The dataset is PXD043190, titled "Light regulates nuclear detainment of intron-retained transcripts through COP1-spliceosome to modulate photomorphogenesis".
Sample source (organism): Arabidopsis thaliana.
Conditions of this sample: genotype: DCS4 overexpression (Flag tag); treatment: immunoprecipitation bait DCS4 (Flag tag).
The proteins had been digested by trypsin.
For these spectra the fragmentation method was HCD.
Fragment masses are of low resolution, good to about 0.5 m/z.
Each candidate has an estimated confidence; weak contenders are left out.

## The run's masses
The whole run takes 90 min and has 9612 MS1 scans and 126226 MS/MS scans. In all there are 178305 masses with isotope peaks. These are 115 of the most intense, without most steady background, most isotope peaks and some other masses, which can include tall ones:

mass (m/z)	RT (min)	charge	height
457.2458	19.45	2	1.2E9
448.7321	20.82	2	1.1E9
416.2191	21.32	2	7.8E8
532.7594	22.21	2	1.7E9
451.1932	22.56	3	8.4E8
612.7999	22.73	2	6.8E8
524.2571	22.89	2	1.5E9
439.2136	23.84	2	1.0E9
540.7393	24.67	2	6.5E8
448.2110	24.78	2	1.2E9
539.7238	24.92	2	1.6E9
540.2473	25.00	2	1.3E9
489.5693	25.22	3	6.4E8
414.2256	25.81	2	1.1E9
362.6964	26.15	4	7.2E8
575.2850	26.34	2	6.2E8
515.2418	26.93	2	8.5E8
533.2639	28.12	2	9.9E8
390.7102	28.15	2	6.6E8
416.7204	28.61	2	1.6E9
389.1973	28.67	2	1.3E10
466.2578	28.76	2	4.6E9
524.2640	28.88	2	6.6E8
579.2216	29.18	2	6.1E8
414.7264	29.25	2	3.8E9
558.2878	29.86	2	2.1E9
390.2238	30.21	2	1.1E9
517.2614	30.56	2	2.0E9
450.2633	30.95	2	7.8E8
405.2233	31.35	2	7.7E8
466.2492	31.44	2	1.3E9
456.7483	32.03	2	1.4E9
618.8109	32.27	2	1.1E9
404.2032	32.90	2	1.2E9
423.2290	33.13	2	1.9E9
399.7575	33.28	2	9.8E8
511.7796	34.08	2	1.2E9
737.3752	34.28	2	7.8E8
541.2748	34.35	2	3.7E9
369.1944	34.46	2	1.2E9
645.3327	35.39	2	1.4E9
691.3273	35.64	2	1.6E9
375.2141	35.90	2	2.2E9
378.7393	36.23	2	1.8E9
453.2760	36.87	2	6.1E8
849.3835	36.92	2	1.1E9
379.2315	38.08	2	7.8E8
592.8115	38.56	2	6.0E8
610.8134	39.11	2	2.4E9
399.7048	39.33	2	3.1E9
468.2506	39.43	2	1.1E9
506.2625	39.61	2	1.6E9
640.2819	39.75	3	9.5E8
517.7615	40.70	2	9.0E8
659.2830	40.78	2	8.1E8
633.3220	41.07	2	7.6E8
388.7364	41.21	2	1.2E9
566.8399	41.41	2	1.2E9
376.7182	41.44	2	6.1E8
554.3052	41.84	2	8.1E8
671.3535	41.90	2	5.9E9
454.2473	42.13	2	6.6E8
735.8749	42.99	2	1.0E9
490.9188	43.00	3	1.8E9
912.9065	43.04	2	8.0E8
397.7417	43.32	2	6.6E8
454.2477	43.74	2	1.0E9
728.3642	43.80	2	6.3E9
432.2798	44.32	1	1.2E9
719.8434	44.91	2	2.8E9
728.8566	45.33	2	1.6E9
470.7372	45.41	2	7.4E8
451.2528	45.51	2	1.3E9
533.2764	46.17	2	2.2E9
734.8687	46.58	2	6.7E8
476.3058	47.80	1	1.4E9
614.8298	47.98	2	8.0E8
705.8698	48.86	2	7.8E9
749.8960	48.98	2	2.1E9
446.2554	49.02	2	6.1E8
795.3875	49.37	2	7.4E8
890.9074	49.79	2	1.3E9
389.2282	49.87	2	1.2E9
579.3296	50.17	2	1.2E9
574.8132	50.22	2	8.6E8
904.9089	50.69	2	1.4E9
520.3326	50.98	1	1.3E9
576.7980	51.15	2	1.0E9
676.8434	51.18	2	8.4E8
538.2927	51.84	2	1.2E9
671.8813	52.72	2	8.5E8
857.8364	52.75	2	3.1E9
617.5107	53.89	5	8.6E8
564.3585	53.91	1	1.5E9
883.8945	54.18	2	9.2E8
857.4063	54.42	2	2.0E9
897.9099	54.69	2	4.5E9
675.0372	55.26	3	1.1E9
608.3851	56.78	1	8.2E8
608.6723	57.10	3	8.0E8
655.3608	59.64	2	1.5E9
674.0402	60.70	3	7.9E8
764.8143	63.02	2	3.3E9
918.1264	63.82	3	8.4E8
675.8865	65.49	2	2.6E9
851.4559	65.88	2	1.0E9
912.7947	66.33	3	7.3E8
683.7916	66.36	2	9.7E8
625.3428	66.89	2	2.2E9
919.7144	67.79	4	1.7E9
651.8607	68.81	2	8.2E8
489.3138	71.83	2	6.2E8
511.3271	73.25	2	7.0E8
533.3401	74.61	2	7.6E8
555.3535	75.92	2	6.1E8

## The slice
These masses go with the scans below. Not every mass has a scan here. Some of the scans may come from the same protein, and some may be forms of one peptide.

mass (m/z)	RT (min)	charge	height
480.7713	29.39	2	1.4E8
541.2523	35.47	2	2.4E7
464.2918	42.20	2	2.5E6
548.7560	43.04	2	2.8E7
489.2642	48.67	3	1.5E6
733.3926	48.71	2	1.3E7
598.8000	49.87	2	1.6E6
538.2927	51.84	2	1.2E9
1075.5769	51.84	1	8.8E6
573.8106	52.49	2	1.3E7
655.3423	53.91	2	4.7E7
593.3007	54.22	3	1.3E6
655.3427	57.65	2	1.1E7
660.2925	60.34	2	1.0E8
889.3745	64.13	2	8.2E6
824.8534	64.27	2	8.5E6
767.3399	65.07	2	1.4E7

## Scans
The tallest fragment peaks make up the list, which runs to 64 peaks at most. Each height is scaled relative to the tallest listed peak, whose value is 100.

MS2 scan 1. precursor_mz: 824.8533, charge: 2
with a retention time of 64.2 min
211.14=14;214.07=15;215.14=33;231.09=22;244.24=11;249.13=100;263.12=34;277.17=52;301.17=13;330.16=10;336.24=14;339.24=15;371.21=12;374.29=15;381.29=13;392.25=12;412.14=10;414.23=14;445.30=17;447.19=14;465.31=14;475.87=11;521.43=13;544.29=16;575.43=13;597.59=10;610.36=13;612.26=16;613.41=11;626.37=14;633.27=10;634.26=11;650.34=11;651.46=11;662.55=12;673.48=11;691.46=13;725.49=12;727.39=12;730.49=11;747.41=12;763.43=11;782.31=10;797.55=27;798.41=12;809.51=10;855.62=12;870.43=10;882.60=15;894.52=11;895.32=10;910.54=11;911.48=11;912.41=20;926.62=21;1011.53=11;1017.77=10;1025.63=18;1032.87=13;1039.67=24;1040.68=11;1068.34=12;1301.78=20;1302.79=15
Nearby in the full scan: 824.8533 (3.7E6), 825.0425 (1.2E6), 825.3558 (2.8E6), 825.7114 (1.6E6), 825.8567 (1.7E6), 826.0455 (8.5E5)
Suggested sequence: YLIGQDGYEFDVDD - firm
What each peak is:
610.36,y5
277.17,b2
447.19,b4
575.43,b5
747.41,b7
910.54,b8
1039.67,b9
1301.78,b11
231.09,y2-H2O
330.16,y3-H2O
445.30,y4-H2O
673.48,b6-NH3
730.49,b7-NH3
662.55,a6
249.13,y2 or a2
1040.68,b9 isotope
1302.79,b11 isotope

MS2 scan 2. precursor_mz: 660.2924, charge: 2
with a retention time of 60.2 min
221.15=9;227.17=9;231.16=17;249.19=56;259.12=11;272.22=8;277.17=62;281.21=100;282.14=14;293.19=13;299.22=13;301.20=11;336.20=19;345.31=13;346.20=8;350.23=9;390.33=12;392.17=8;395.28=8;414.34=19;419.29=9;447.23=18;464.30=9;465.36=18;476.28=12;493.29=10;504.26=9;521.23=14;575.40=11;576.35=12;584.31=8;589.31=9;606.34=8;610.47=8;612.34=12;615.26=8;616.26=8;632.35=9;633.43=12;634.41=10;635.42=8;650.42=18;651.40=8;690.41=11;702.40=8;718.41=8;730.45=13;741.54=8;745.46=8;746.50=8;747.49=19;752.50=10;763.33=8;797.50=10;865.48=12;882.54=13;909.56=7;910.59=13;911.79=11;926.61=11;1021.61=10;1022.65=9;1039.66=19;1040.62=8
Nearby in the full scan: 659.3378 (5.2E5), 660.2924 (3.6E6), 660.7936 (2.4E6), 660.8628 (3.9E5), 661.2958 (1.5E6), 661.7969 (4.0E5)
Relative to scan 1, this peptide measures about 329.12 Da lighter. The peaks in common include that scan's b2, b4, b5, b7, b8 and b9. Shifted by that mass: that scan's y5 to 281.21 (y2 here).
Suggested sequence: YLIGQDGYEFD - firm
What each peak is:
281.21,y2
745.46,y6
277.17,b2
390.33,b3
447.23,b4
575.40,b5
690.41,b6
747.49,b7
910.59,b8
1039.66,b9
612.34,y5-H2O
259.12,b2-H2O
730.45,b7-NH3
1021.61,b9-H2O
249.19,a2
419.29,a4
1040.62,b9 isotope

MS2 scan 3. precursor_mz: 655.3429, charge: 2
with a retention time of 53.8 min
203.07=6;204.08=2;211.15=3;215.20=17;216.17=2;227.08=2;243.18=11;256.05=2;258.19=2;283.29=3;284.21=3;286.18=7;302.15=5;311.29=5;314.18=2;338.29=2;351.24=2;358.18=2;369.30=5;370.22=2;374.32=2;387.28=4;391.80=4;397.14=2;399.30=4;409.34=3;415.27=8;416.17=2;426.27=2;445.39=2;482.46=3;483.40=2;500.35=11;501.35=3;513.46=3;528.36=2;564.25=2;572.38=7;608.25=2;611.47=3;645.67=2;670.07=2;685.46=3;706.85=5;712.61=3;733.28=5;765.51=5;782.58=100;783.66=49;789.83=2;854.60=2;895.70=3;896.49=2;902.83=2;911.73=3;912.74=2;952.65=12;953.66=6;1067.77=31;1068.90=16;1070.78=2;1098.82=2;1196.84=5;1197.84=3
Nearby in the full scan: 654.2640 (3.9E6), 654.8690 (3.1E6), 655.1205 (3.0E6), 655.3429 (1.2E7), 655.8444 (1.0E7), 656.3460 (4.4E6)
Suggested sequence: LEDGLPIYAYR - firm
What each peak is:
338.29,y2
409.34,y3
572.38,y4
685.46,y5
782.58,y6
391.80,y6 2+
895.70,y7
952.65,y8
1067.77,y9
1196.84,y10
243.18,b2
358.18,b3
415.27,b4
528.36,b5
765.51,y6-NH3
215.20,a2
387.28,a4
500.35,a5
416.17,b4 isotope
783.66,y6 isotope
953.66,y8 isotope
1068.90,y9 isotope
1197.84,y10 isotope

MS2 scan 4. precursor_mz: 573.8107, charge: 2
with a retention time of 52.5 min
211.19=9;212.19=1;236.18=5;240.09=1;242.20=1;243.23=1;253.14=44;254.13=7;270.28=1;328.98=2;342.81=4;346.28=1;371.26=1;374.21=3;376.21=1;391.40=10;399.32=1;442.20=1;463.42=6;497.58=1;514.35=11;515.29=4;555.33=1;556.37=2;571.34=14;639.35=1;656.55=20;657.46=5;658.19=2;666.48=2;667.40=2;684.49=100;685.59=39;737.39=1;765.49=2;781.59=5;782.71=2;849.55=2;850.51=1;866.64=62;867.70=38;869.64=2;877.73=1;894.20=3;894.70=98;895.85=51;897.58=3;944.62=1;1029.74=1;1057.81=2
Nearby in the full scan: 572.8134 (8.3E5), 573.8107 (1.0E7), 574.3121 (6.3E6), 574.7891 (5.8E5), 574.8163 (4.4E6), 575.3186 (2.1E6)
Suggested sequence: RLEDGLPIYA - firm
What each peak is:
253.14,y2
463.42,y4
514.35,b4
571.34,b5
684.49,b6
342.81,b6 2+
781.59,b7
391.40,b7 2+
894.70,b8
1057.81,b9
236.18,y2-NH3
667.40,b6-NH3
656.55,a6
515.29,b4 isotope
685.59,b6 isotope
782.71,b7 isotope
895.85,b8 isotope

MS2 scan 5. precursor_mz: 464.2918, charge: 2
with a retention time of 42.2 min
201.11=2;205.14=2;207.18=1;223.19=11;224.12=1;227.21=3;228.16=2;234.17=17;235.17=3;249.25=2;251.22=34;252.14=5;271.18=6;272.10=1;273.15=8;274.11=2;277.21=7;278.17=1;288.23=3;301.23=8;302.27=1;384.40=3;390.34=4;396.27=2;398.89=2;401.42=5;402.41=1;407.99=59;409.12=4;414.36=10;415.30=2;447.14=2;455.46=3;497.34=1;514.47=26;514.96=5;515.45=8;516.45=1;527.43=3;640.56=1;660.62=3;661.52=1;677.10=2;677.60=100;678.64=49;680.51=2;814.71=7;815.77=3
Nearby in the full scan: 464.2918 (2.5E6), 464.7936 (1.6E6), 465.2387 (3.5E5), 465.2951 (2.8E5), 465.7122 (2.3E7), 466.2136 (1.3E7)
Suggested sequence: IHYLILR - firm
What each peak is:
288.23,y2
401.42,y3
514.47,y4
677.60,y5
814.71,y6
407.99,y6 2+
251.22,b2
414.36,b3
527.43,b4
384.40,y3-NH3
660.62,y5-NH3
234.17,b2-NH3
396.27,b3-H2O
223.19,a2
455.46,prec-H2O 2+
402.41,y3 isotope
415.30,b3 isotope
661.52,y5-NH3 isotope
678.64,y5 isotope
815.77,y6 isotope

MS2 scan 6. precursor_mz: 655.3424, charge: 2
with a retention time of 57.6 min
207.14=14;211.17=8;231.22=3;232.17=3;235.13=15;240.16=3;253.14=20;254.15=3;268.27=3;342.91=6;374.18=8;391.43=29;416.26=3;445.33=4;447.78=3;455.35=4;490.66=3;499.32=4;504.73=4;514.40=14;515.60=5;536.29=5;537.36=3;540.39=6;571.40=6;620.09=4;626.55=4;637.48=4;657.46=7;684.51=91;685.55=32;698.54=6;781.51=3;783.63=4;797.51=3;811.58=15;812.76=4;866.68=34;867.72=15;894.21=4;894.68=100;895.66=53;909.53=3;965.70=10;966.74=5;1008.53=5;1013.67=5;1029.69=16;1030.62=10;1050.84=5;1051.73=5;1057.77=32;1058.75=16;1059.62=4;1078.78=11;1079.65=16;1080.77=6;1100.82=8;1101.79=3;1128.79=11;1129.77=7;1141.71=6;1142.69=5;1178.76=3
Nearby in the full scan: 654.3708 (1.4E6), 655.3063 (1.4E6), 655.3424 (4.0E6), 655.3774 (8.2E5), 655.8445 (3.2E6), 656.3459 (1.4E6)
Against scan 4, the neutral mass is about 163.06 Da heavier. The peaks in common include scan 4's b4, b5, b6, b7, b7 2+, b8 and b9. Shifted by that mass: scan 4's y2 to 416.26 (y3 here), y4 to 626.55 (y5 here).
Suggested sequence: RLEDGLPIYAY - firm
What each peak is:
253.14,y2
416.26,y3
626.55,y5
514.40,b4
571.40,b5
684.51,b6
781.51,b7
391.43,b7 2+
894.68,b8
1057.77,b9
1128.79,b10
235.13,y2-H2O
866.68,a8
1029.69,a9
515.60,b4 isotope
685.55,b6 isotope
895.66,b8 isotope
1058.75,b9 isotope
1129.77,b10 isotope

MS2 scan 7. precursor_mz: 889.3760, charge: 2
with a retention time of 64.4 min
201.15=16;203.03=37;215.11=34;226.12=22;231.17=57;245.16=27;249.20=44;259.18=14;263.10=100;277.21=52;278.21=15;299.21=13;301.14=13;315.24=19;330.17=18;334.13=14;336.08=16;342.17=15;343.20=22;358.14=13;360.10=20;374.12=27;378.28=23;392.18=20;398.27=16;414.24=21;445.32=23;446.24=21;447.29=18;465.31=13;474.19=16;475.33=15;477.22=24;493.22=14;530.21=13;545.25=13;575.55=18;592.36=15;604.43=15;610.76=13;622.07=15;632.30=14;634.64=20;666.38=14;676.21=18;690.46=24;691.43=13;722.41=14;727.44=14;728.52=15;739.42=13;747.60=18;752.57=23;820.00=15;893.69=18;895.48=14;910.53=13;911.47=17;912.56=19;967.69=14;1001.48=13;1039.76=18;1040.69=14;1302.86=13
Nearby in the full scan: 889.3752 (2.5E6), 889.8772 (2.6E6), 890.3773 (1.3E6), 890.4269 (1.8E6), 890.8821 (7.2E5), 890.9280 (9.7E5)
Compared with scan 1, the neutral mass is about 129.05 Da heavier. Recurring here: scan 1's b2, b4 and b8. Shifted by that mass: scan 1's y5 to 739.42 (y6 here).
Suggested sequence: YLIGQDGYEFDVDDE - firm
What each peak is:
263.10,y2
378.28,y3
477.22,y4
592.36,y5
739.42,y6
277.21,b2
447.29,b4
690.46,b6
910.53,b8
245.16,y2-H2O
360.10,y3-H2O
259.18,b2-H2O
249.20,a2
691.43,b6 isotope

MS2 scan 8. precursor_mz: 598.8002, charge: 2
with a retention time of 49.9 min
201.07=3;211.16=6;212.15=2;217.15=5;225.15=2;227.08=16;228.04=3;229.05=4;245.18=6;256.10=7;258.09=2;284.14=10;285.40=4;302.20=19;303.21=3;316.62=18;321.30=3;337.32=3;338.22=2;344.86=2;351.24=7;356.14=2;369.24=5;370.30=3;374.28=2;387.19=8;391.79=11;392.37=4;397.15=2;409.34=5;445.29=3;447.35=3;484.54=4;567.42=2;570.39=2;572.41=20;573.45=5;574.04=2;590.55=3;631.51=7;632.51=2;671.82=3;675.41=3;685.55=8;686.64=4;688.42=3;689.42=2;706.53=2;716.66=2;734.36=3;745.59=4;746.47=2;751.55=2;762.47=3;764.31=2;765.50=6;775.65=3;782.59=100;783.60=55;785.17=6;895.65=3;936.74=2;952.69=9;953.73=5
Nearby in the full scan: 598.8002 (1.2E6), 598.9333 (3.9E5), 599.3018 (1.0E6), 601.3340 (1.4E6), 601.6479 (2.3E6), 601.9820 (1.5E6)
Compared with scan 3, the neutral mass is about 113.09 Da lighter. Recurring here: that scan's y3, y4, y5, y6, y6 2+, y7 and y8. Moved by the same mass: scan 3's b3 to 245.18 (b2 here), b4 to 302.20 (b3 here).
Suggested sequence: EDGLPIYAYR - firm
What each peak is:
409.34,y3
572.41,y4
685.55,y5
782.59,y6
391.79,y6 2+
895.65,y7
952.69,y8
245.18,b2
302.20,b3
321.30,y2-NH3
765.50,y6-NH3
227.08,b2-H2O
284.14,b3-H2O
217.15,a2
573.45,y4 isotope
686.64,y5 isotope
783.60,y6 isotope
953.73,y8 isotope

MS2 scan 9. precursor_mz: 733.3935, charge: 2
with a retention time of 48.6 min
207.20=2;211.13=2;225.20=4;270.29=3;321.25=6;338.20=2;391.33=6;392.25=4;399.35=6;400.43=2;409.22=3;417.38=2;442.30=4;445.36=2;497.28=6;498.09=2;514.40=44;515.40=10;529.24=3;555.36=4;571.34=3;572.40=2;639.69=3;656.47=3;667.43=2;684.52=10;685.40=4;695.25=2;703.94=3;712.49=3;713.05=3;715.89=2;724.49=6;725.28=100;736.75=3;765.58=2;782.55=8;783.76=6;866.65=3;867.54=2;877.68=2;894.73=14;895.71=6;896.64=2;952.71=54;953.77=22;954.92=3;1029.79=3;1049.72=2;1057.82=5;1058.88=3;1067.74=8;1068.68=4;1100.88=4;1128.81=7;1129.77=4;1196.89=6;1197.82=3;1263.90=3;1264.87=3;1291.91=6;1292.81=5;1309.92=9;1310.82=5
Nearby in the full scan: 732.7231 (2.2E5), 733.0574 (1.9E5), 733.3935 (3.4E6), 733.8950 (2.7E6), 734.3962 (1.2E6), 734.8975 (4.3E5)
Relative to scan 3, this peptide measures about 156.10 Da heavier. The peaks in common include scan 3's y6, y8, y9 and y10. Moved by the same mass: that scan's b2 to 399.35 (b3 here), b3 to 514.40 (b4 here), b4 to 571.34 (b5 here), b5 to 684.52 (b6 here).
Suggested sequence: RLEDGLPIYAYR - firm
What each peak is:
782.55,y6
952.71,y8
1067.74,y9
1196.89,y10
1309.92,y11
270.29,b2
399.35,b3
514.40,b4
571.34,b5
684.52,b6
894.73,b8
1057.82,b9
1128.81,b10
321.25,y2-NH3
555.36,y4-NH3
765.58,y6-NH3
1049.72,y9-H2O
866.65,a8
1029.79,a9
1263.90,a11
400.43,b3 isotope
515.40,b4 isotope
685.40,b6 isotope
953.77,y8 isotope
1058.88,b9 isotope
1068.68,y9 isotope
1129.77,b10 isotope
1197.82,y10 isotope
1310.82,y11 isotope

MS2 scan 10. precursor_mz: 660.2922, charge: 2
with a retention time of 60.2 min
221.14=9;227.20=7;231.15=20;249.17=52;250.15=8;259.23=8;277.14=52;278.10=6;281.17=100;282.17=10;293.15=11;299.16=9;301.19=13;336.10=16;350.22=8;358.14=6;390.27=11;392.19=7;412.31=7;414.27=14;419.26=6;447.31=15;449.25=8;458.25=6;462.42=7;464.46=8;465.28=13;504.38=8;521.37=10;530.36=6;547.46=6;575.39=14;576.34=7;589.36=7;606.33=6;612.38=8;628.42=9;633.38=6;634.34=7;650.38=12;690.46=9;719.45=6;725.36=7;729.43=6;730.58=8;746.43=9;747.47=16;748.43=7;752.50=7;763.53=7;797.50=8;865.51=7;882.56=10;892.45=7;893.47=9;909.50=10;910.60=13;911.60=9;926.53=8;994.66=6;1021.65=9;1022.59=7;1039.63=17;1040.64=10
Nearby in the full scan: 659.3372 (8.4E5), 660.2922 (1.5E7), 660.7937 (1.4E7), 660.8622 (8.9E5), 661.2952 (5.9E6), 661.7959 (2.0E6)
The same precursor as scan 2 and at about the same time. Recurring here: scan 2's b3, b4, b5, b6, b7, b8, b9 and y2.
Suggested sequence: YLIGQDGYEFD - firm
What each peak is:
281.17,y2
277.14,b2
390.27,b3
447.31,b4
575.39,b5
690.46,b6
747.47,b7
910.60,b8
1039.63,b9
392.19,y3-H2O
259.23,b2-H2O
729.43,b7-H2O
892.45,b8-H2O
893.47,b8-NH3
249.17,a2
419.26,a4
547.46,a5
719.45,a7
576.34,b5 isotope
748.43,b7 isotope
911.60,b8 isotope
1040.64,b9 isotope

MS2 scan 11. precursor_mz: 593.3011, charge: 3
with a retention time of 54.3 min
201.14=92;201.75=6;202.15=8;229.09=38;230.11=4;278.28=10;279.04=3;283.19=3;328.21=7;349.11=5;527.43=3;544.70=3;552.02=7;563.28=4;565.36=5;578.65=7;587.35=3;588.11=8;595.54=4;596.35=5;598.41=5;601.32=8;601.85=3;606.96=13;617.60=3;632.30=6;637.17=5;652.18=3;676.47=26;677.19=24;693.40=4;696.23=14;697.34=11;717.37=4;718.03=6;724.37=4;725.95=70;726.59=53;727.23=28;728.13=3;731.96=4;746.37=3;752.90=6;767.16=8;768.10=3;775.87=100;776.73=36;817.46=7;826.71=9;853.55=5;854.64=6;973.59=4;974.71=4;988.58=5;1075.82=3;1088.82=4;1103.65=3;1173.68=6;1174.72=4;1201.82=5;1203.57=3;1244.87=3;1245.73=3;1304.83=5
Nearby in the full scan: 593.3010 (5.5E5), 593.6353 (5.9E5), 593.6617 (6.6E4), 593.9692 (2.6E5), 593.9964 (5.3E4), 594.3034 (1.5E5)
Suggested sequence: DLVVNRLDEFNNAMK - firm
What each peak is:
278.28,y2
724.37,y6
853.55,y7
676.47,y11 2+
725.95,y12 2+
775.87,y13 2+
229.09,b2
328.21,b3
601.32,b10 2+
201.14,a2

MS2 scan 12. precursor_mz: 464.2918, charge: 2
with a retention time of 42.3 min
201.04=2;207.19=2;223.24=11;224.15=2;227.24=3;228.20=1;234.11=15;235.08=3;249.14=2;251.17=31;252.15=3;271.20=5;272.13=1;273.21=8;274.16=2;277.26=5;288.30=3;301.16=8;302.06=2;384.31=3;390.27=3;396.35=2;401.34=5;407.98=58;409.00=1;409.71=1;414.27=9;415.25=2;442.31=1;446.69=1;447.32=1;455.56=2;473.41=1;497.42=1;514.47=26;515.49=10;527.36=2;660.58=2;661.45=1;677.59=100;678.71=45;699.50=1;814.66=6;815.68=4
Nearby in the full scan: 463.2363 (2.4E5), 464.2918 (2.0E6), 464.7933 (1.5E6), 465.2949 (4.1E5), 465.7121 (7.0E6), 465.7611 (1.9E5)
The same precursor as scan 5 and at about the same time. Shared peaks include scan 5's b3, b4, y2, y3, y4, y5, y6 and y6 2+.
Suggested sequence: IHYLILR - firm
What each peak is:
288.30,y2
401.34,y3
514.47,y4
677.59,y5
814.66,y6
407.98,y6 2+
251.17,b2
414.27,b3
527.36,b4
271.20,y2-NH3
384.31,y3-NH3
660.58,y5-NH3
396.35,b3-H2O
223.24,a2
415.25,b3 isotope
515.49,y4 isotope
661.45,y5-NH3 isotope
678.71,y5 isotope
815.68,y6 isotope

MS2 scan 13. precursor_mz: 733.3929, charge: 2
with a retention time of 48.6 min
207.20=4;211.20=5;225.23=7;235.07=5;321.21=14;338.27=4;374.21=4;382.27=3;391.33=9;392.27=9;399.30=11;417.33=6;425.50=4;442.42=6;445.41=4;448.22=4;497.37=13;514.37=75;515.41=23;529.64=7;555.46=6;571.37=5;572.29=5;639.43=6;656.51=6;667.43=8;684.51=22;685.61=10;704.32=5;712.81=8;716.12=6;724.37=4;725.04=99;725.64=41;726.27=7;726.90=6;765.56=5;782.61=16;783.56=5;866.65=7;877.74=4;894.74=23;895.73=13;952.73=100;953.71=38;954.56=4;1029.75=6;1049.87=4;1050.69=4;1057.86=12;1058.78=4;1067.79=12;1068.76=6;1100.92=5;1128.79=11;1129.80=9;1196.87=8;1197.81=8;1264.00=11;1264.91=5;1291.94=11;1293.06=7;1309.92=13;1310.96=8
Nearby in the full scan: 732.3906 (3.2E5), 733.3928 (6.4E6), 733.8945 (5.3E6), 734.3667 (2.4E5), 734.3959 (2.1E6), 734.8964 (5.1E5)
Same precursor as scan 9 and at about the same time. Shared peaks include that scan's b8, b9, b10, y6, y8, y9, y10 and y11.
Suggested sequence: RLEDGLPIYAYR - firm
What each peak is:
338.27,y2
685.61,y5
782.61,y6
895.73,y7
952.73,y8
1067.79,y9
1196.87,y10
1309.92,y11
399.30,b3
514.37,b4
571.37,b5
684.51,b6
894.74,b8
1057.86,b9
1128.79,b10
1291.94,b11
555.46,y4-NH3
765.56,y6-NH3
1049.87,y9-H2O
1050.69,y9-NH3
497.37,b4-NH3
1029.75,a9
1100.92,a10
391.33,y3-H2O or b7 2+
667.43,b6-NH3 or y5-H2O
515.41,b4 isotope
783.56,y6 isotope
953.71,y8 isotope
1058.78,b9 isotope
1068.76,y9 isotope
1129.80,b10 isotope
1197.81,y10 isotope
1293.06,b11 isotope
1310.96,y11 isotope

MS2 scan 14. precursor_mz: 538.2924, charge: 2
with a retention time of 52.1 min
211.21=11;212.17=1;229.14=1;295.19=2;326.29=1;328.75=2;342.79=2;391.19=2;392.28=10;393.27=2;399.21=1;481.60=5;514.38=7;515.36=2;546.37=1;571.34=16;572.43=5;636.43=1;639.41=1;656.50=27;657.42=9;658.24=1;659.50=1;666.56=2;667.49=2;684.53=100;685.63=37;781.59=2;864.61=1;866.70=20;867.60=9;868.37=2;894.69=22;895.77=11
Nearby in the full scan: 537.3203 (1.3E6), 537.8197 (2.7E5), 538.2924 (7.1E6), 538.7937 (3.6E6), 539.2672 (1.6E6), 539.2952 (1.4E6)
Relative to scan 4, the neutral mass is about 71.04 Da lighter. The peaks in common include scan 4's b4, b5, b6 and b8. Moved by the same mass: that scan's y4 to 392.28 (y3 here).
Suggested sequence: RLEDGLPIY - firm
What each peak is:
392.28,y3
514.38,b4
571.34,b5
684.53,b6
894.69,b8
667.49,b6-NH3
656.50,a6
866.70,a8
393.27,y3 isotope
515.36,b4 isotope
572.43,b5 isotope
685.63,b6 isotope
895.77,b8 isotope

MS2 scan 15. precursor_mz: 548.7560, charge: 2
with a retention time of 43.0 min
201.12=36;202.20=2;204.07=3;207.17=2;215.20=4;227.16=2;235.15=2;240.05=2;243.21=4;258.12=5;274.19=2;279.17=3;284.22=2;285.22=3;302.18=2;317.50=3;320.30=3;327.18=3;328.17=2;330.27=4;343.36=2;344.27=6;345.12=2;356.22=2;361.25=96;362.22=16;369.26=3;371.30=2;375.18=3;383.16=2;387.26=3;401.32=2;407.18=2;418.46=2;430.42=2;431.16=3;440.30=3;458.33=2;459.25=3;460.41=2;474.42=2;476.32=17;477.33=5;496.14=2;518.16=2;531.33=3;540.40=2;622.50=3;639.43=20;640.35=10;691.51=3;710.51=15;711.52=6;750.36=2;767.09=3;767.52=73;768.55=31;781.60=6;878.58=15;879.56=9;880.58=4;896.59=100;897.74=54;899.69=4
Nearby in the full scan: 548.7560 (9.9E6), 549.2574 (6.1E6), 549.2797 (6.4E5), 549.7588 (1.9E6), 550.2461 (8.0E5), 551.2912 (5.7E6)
Suggested sequence: SLEGAYDWR - firm
What each peak is:
361.25,y2
476.32,y3
639.43,y4
710.51,y5
767.52,y6
896.59,y7
201.12,b2
330.27,b3
387.26,b4
343.36,y2-H2O
344.27,y2-NH3
459.25,y3-NH3
750.36,y6-NH3
878.58,y7-H2O
369.26,b4-H2O
440.30,b5-H2O
302.18,a3
362.22,y2 isotope
477.33,y3 isotope
640.35,y4 isotope
711.52,y5 isotope
768.55,y6 isotope
879.56,y7-H2O isotope
897.74,y7 isotope

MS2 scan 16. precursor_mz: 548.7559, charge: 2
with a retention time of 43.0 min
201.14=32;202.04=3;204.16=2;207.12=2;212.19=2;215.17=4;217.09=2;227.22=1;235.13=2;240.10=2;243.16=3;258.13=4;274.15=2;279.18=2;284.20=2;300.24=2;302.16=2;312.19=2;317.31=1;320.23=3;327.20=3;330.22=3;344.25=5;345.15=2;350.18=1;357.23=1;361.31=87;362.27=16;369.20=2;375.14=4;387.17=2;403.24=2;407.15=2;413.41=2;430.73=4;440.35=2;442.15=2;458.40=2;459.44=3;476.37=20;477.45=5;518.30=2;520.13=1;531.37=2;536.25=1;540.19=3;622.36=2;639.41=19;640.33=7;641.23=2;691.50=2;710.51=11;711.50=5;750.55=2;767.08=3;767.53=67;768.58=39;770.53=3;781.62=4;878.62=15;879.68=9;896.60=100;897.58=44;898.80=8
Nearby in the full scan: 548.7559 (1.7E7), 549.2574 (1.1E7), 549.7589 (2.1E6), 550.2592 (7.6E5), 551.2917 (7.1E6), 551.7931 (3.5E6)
The same precursor as scan 15 and at about the same time. Recurring here: scan 15's b2, b3, y2, y3, y4, y5, y6 and y7.
Suggested sequence: SLEGAYDWR - firm
What each peak is:
361.31,y2
476.37,y3
639.41,y4
320.23,y4 2+
710.51,y5
767.53,y6
896.60,y7
201.14,b2
330.22,b3
344.25,y2-NH3
459.44,y3-NH3
622.36,y4-NH3
878.62,y7-H2O
312.19,b3-H2O
440.35,b5-H2O
302.16,a3
362.27,y2 isotope
477.45,y3 isotope
640.33,y4 isotope
711.50,y5 isotope
768.58,y6 isotope
879.68,y7-H2O isotope
897.58,y7 isotope

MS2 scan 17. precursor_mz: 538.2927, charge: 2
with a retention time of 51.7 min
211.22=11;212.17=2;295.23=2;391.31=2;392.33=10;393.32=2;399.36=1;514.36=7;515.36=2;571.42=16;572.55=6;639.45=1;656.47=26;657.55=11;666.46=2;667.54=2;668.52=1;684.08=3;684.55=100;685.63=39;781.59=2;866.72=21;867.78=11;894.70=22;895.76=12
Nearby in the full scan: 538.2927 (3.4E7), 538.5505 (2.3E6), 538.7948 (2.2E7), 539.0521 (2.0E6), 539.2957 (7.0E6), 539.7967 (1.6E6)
The same precursor as scan 14 and at about the same time. Shared peaks include that scan's b4, b5, b6, b8 and y3.
Suggested sequence: RLEDGLPIY - firm
What each peak is:
295.23,y2
392.33,y3
399.36,b3
514.36,b4
571.42,b5
684.55,b6
781.59,b7
391.31,b7 2+
894.70,b8
666.46,b6-H2O
656.47,a6
866.72,a8
393.32,y3 isotope
515.36,b4 isotope
572.55,b5 isotope
685.63,b6 isotope
895.76,b8 isotope

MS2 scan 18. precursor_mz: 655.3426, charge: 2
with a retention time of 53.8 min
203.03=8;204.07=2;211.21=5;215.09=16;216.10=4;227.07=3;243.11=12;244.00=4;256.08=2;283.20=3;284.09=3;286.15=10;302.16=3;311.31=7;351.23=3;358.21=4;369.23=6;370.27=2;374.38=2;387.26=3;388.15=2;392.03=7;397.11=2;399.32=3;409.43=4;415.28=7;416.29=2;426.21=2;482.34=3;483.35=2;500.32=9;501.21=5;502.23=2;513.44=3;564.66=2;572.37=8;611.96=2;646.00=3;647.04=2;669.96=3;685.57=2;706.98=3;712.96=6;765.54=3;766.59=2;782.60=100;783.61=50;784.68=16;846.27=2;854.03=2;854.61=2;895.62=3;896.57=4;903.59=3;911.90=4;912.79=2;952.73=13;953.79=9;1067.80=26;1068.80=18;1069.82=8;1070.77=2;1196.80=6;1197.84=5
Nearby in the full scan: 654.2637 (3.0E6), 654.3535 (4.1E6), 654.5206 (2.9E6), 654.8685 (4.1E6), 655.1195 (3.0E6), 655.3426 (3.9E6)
The same precursor as scan 3 and at about the same time. The peaks in common include scan 3's y3, y4, y5, y6, y7, y8, y9 and y10.
Suggested sequence: LEDGLPIYAYR - firm
What each peak is:
409.43,y3
572.37,y4
685.57,y5
782.60,y6
895.62,y7
952.73,y8
1067.80,y9
1196.80,y10
243.11,b2
358.21,b3
415.28,b4
765.54,y6-NH3
215.09,a2
387.26,a4
500.32,a5
416.29,b4 isotope
783.61,y6 isotope
953.79,y8 isotope
1068.80,y9 isotope
1197.84,y10 isotope

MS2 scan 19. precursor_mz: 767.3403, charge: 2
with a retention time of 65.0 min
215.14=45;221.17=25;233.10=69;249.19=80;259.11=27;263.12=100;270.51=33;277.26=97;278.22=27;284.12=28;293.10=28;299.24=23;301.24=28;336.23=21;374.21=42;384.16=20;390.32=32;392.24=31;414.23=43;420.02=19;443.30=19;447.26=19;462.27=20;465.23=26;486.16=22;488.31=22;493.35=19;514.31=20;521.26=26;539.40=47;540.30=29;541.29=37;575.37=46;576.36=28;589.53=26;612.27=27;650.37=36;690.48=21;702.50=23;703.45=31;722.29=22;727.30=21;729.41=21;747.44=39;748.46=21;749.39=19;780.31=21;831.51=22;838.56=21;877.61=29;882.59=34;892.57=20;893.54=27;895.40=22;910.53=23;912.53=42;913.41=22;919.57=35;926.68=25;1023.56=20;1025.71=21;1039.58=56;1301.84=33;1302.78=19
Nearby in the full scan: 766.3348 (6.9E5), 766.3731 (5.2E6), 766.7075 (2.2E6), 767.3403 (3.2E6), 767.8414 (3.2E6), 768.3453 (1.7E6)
Compared with scan 1, the neutral mass is about 115.03 Da lighter. Shared peaks include scan 1's b2, b4, b5, b7, b8 and b9.
Suggested sequence: YLIGQDGYEFDVD - firm
What each peak is:
233.10,y2
277.26,b2
390.32,b3
447.26,b4
575.37,b5
690.48,b6
747.44,b7
910.53,b8
1039.58,b9
215.14,y2-H2O
729.41,b7-H2O
892.57,b8-H2O
893.54,b8-NH3
249.19,a2
748.46,b7 isotope

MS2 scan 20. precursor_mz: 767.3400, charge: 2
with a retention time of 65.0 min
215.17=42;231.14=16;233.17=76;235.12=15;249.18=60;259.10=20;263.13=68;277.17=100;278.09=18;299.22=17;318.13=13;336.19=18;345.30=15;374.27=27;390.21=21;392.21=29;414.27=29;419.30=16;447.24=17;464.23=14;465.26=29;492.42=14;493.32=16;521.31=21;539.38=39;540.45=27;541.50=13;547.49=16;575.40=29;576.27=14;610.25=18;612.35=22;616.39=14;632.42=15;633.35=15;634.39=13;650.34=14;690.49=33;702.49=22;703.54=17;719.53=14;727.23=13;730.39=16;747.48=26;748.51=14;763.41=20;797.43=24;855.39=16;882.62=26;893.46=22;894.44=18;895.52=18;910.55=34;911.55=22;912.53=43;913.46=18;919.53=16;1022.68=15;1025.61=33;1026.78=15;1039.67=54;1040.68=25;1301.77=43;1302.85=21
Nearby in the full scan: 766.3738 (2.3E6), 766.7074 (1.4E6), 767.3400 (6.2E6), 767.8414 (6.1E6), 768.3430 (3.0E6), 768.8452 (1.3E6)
The same precursor as scan 19 and at about the same time. Recurring here: scan 19's b3, b4, b5, b6, b7, b8, b9 and y2.
Suggested sequence: YLIGQDGYEFDVD - firm
What each peak is:
233.17,y2
277.17,b2
390.21,b3
447.24,b4
575.40,b5
690.49,b6
747.48,b7
910.55,b8
1039.67,b9
1301.77,b11
215.17,y2-H2O
730.39,b7-NH3
893.46,b8-NH3
249.18,a2
419.30,a4
547.49,a5
576.27,b5 isotope
748.51,b7 isotope
911.55,b8 isotope
1040.68,b9 isotope
1302.85,b11 isotope

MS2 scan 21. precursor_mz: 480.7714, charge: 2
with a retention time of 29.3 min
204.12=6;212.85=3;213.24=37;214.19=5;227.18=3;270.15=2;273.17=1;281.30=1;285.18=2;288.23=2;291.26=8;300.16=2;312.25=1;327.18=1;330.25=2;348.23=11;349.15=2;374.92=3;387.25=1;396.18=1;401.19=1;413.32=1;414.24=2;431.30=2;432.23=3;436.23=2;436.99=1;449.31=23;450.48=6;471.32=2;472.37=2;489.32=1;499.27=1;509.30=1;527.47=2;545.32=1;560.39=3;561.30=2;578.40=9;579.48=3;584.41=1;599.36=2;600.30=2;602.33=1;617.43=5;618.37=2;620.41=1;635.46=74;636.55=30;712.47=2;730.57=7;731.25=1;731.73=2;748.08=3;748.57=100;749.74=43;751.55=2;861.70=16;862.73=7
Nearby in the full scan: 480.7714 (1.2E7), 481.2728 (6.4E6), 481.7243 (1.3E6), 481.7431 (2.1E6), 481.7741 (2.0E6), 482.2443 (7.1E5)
Suggested sequence: VLIGETGSGK - firm
What each peak is:
204.12,y2
291.26,y3
348.23,y4
449.31,y5
578.40,y6
635.46,y7
748.57,y8
374.92,y8 2+
861.70,y9
213.24,b2
432.23,y5-NH3
560.39,y6-H2O
617.43,y7-H2O
730.57,y8-H2O
450.48,y5 isotope
579.48,y6 isotope
636.55,y7 isotope
749.74,y8 isotope
862.73,y9 isotope

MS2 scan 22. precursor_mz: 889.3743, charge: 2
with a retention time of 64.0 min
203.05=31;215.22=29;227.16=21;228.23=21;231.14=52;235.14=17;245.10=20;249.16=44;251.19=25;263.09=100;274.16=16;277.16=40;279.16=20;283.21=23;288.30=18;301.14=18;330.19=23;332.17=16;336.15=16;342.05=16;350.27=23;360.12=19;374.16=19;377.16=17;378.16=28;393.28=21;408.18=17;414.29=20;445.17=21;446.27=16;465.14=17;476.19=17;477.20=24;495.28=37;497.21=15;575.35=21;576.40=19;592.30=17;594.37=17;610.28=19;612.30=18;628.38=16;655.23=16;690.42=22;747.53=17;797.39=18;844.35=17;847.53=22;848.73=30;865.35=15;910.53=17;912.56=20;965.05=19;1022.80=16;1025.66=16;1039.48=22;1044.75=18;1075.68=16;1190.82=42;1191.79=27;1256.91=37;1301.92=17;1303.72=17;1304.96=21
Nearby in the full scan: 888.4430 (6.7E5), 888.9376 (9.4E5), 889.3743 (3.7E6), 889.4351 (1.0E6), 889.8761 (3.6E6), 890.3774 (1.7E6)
Same precursor as scan 7 and at about the same time. Shared peaks include that scan's b2, b6, b8, y2, y3, y4 and y5.
Suggested sequence: YLIGQDGYEFDVDDE - firm
What each peak is:
263.09,y2
378.16,y3
477.20,y4
592.30,y5
277.16,b2
575.35,b5
690.42,b6
747.53,b7
910.53,b8
1039.48,b9
245.10,y2-H2O
360.12,y3-H2O
249.16,a2

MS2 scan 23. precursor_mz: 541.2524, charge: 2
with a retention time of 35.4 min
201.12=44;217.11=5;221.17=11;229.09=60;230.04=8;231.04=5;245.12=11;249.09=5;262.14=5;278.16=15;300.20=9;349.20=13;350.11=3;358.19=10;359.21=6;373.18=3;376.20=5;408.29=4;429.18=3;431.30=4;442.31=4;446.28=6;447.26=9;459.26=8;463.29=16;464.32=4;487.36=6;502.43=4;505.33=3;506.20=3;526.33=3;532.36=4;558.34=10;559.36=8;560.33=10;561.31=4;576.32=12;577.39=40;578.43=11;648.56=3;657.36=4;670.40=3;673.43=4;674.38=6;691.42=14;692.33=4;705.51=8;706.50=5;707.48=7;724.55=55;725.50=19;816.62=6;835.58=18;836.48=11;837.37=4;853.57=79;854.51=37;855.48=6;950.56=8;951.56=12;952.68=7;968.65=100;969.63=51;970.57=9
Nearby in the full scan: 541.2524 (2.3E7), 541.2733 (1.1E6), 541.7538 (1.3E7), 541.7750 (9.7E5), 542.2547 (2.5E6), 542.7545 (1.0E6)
Against scan 11, this peptide measures about 696.39 Da lighter. Shared peaks include that scan's y2, y6 and y7.
Suggested sequence: LDEFNNAMK - firm
What each peak is:
278.16,y2
349.20,y3
463.29,y4
577.39,y5
724.55,y6
853.57,y7
968.65,y8
229.09,b2
358.19,b3
505.33,b4
446.28,y4-NH3
560.33,y5-NH3
487.36,b4-H2O
201.12,a2
532.36,prec-H2O 2+
350.11,y3 isotope
464.32,y4 isotope
561.31,y5-NH3 isotope
578.43,y5 isotope
725.50,y6 isotope
854.51,y7 isotope
969.63,y8 isotope

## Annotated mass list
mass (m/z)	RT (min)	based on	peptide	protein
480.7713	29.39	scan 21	VLIGETGSGK	At4g01020 (or a close relative)
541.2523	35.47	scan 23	LDEFNNAMK	At4g01020
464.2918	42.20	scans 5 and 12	IHYLILR	At4g01020
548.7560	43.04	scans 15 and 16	SLEGAYDWR	At4g01020
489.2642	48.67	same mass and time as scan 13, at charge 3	RLEDGLPIYAYR	At4g01020 (or a close relative)
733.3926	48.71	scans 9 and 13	RLEDGLPIYAYR	At4g01020 (or a close relative)
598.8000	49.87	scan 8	EDGLPIYAYR	At4g01020 (or a close relative)
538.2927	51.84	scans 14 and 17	RLEDGLPIY	At4g01020 (or a close relative)
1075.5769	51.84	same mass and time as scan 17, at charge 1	RLEDGLPIY	At4g01020 (or a close relative)
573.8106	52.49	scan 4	RLEDGLPIYA	At4g01020 (or a close relative)
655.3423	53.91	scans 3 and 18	LEDGLPIYAYR	At4g01020 (or a close relative)
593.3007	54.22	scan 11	DLVVNRLDEFNNAMK	At4g01020
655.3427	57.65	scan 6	RLEDGLPIYAY	At4g01020 (or a close relative)
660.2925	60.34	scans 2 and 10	YLIGQDGYEFD	At4g01020 (or a close relative)
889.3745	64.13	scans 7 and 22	YLIGQDGYEFDVDDE	At4g01020
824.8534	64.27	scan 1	YLIGQDGYEFDVDD	At4g01020
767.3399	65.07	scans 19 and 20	YLIGQDGYEFDVD	At4g01020

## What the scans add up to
- Scans 1, 2, 3, 4, 5, 6, 7, 8, 9, 10, 11, 12, 13, 14, 15, 16, 17, 18, 19, 20, 21, 22 and 23: 15 peptides of ATP-dependent RNA helicase DEAH11, chloroplastic (At4g01020, P0CE10). These scans cover residues 236-250, 255-269, 278-286, 288-294, 298-309 and 323-332 of its 1787 residues. 8 of the peptides could also come from a close relative.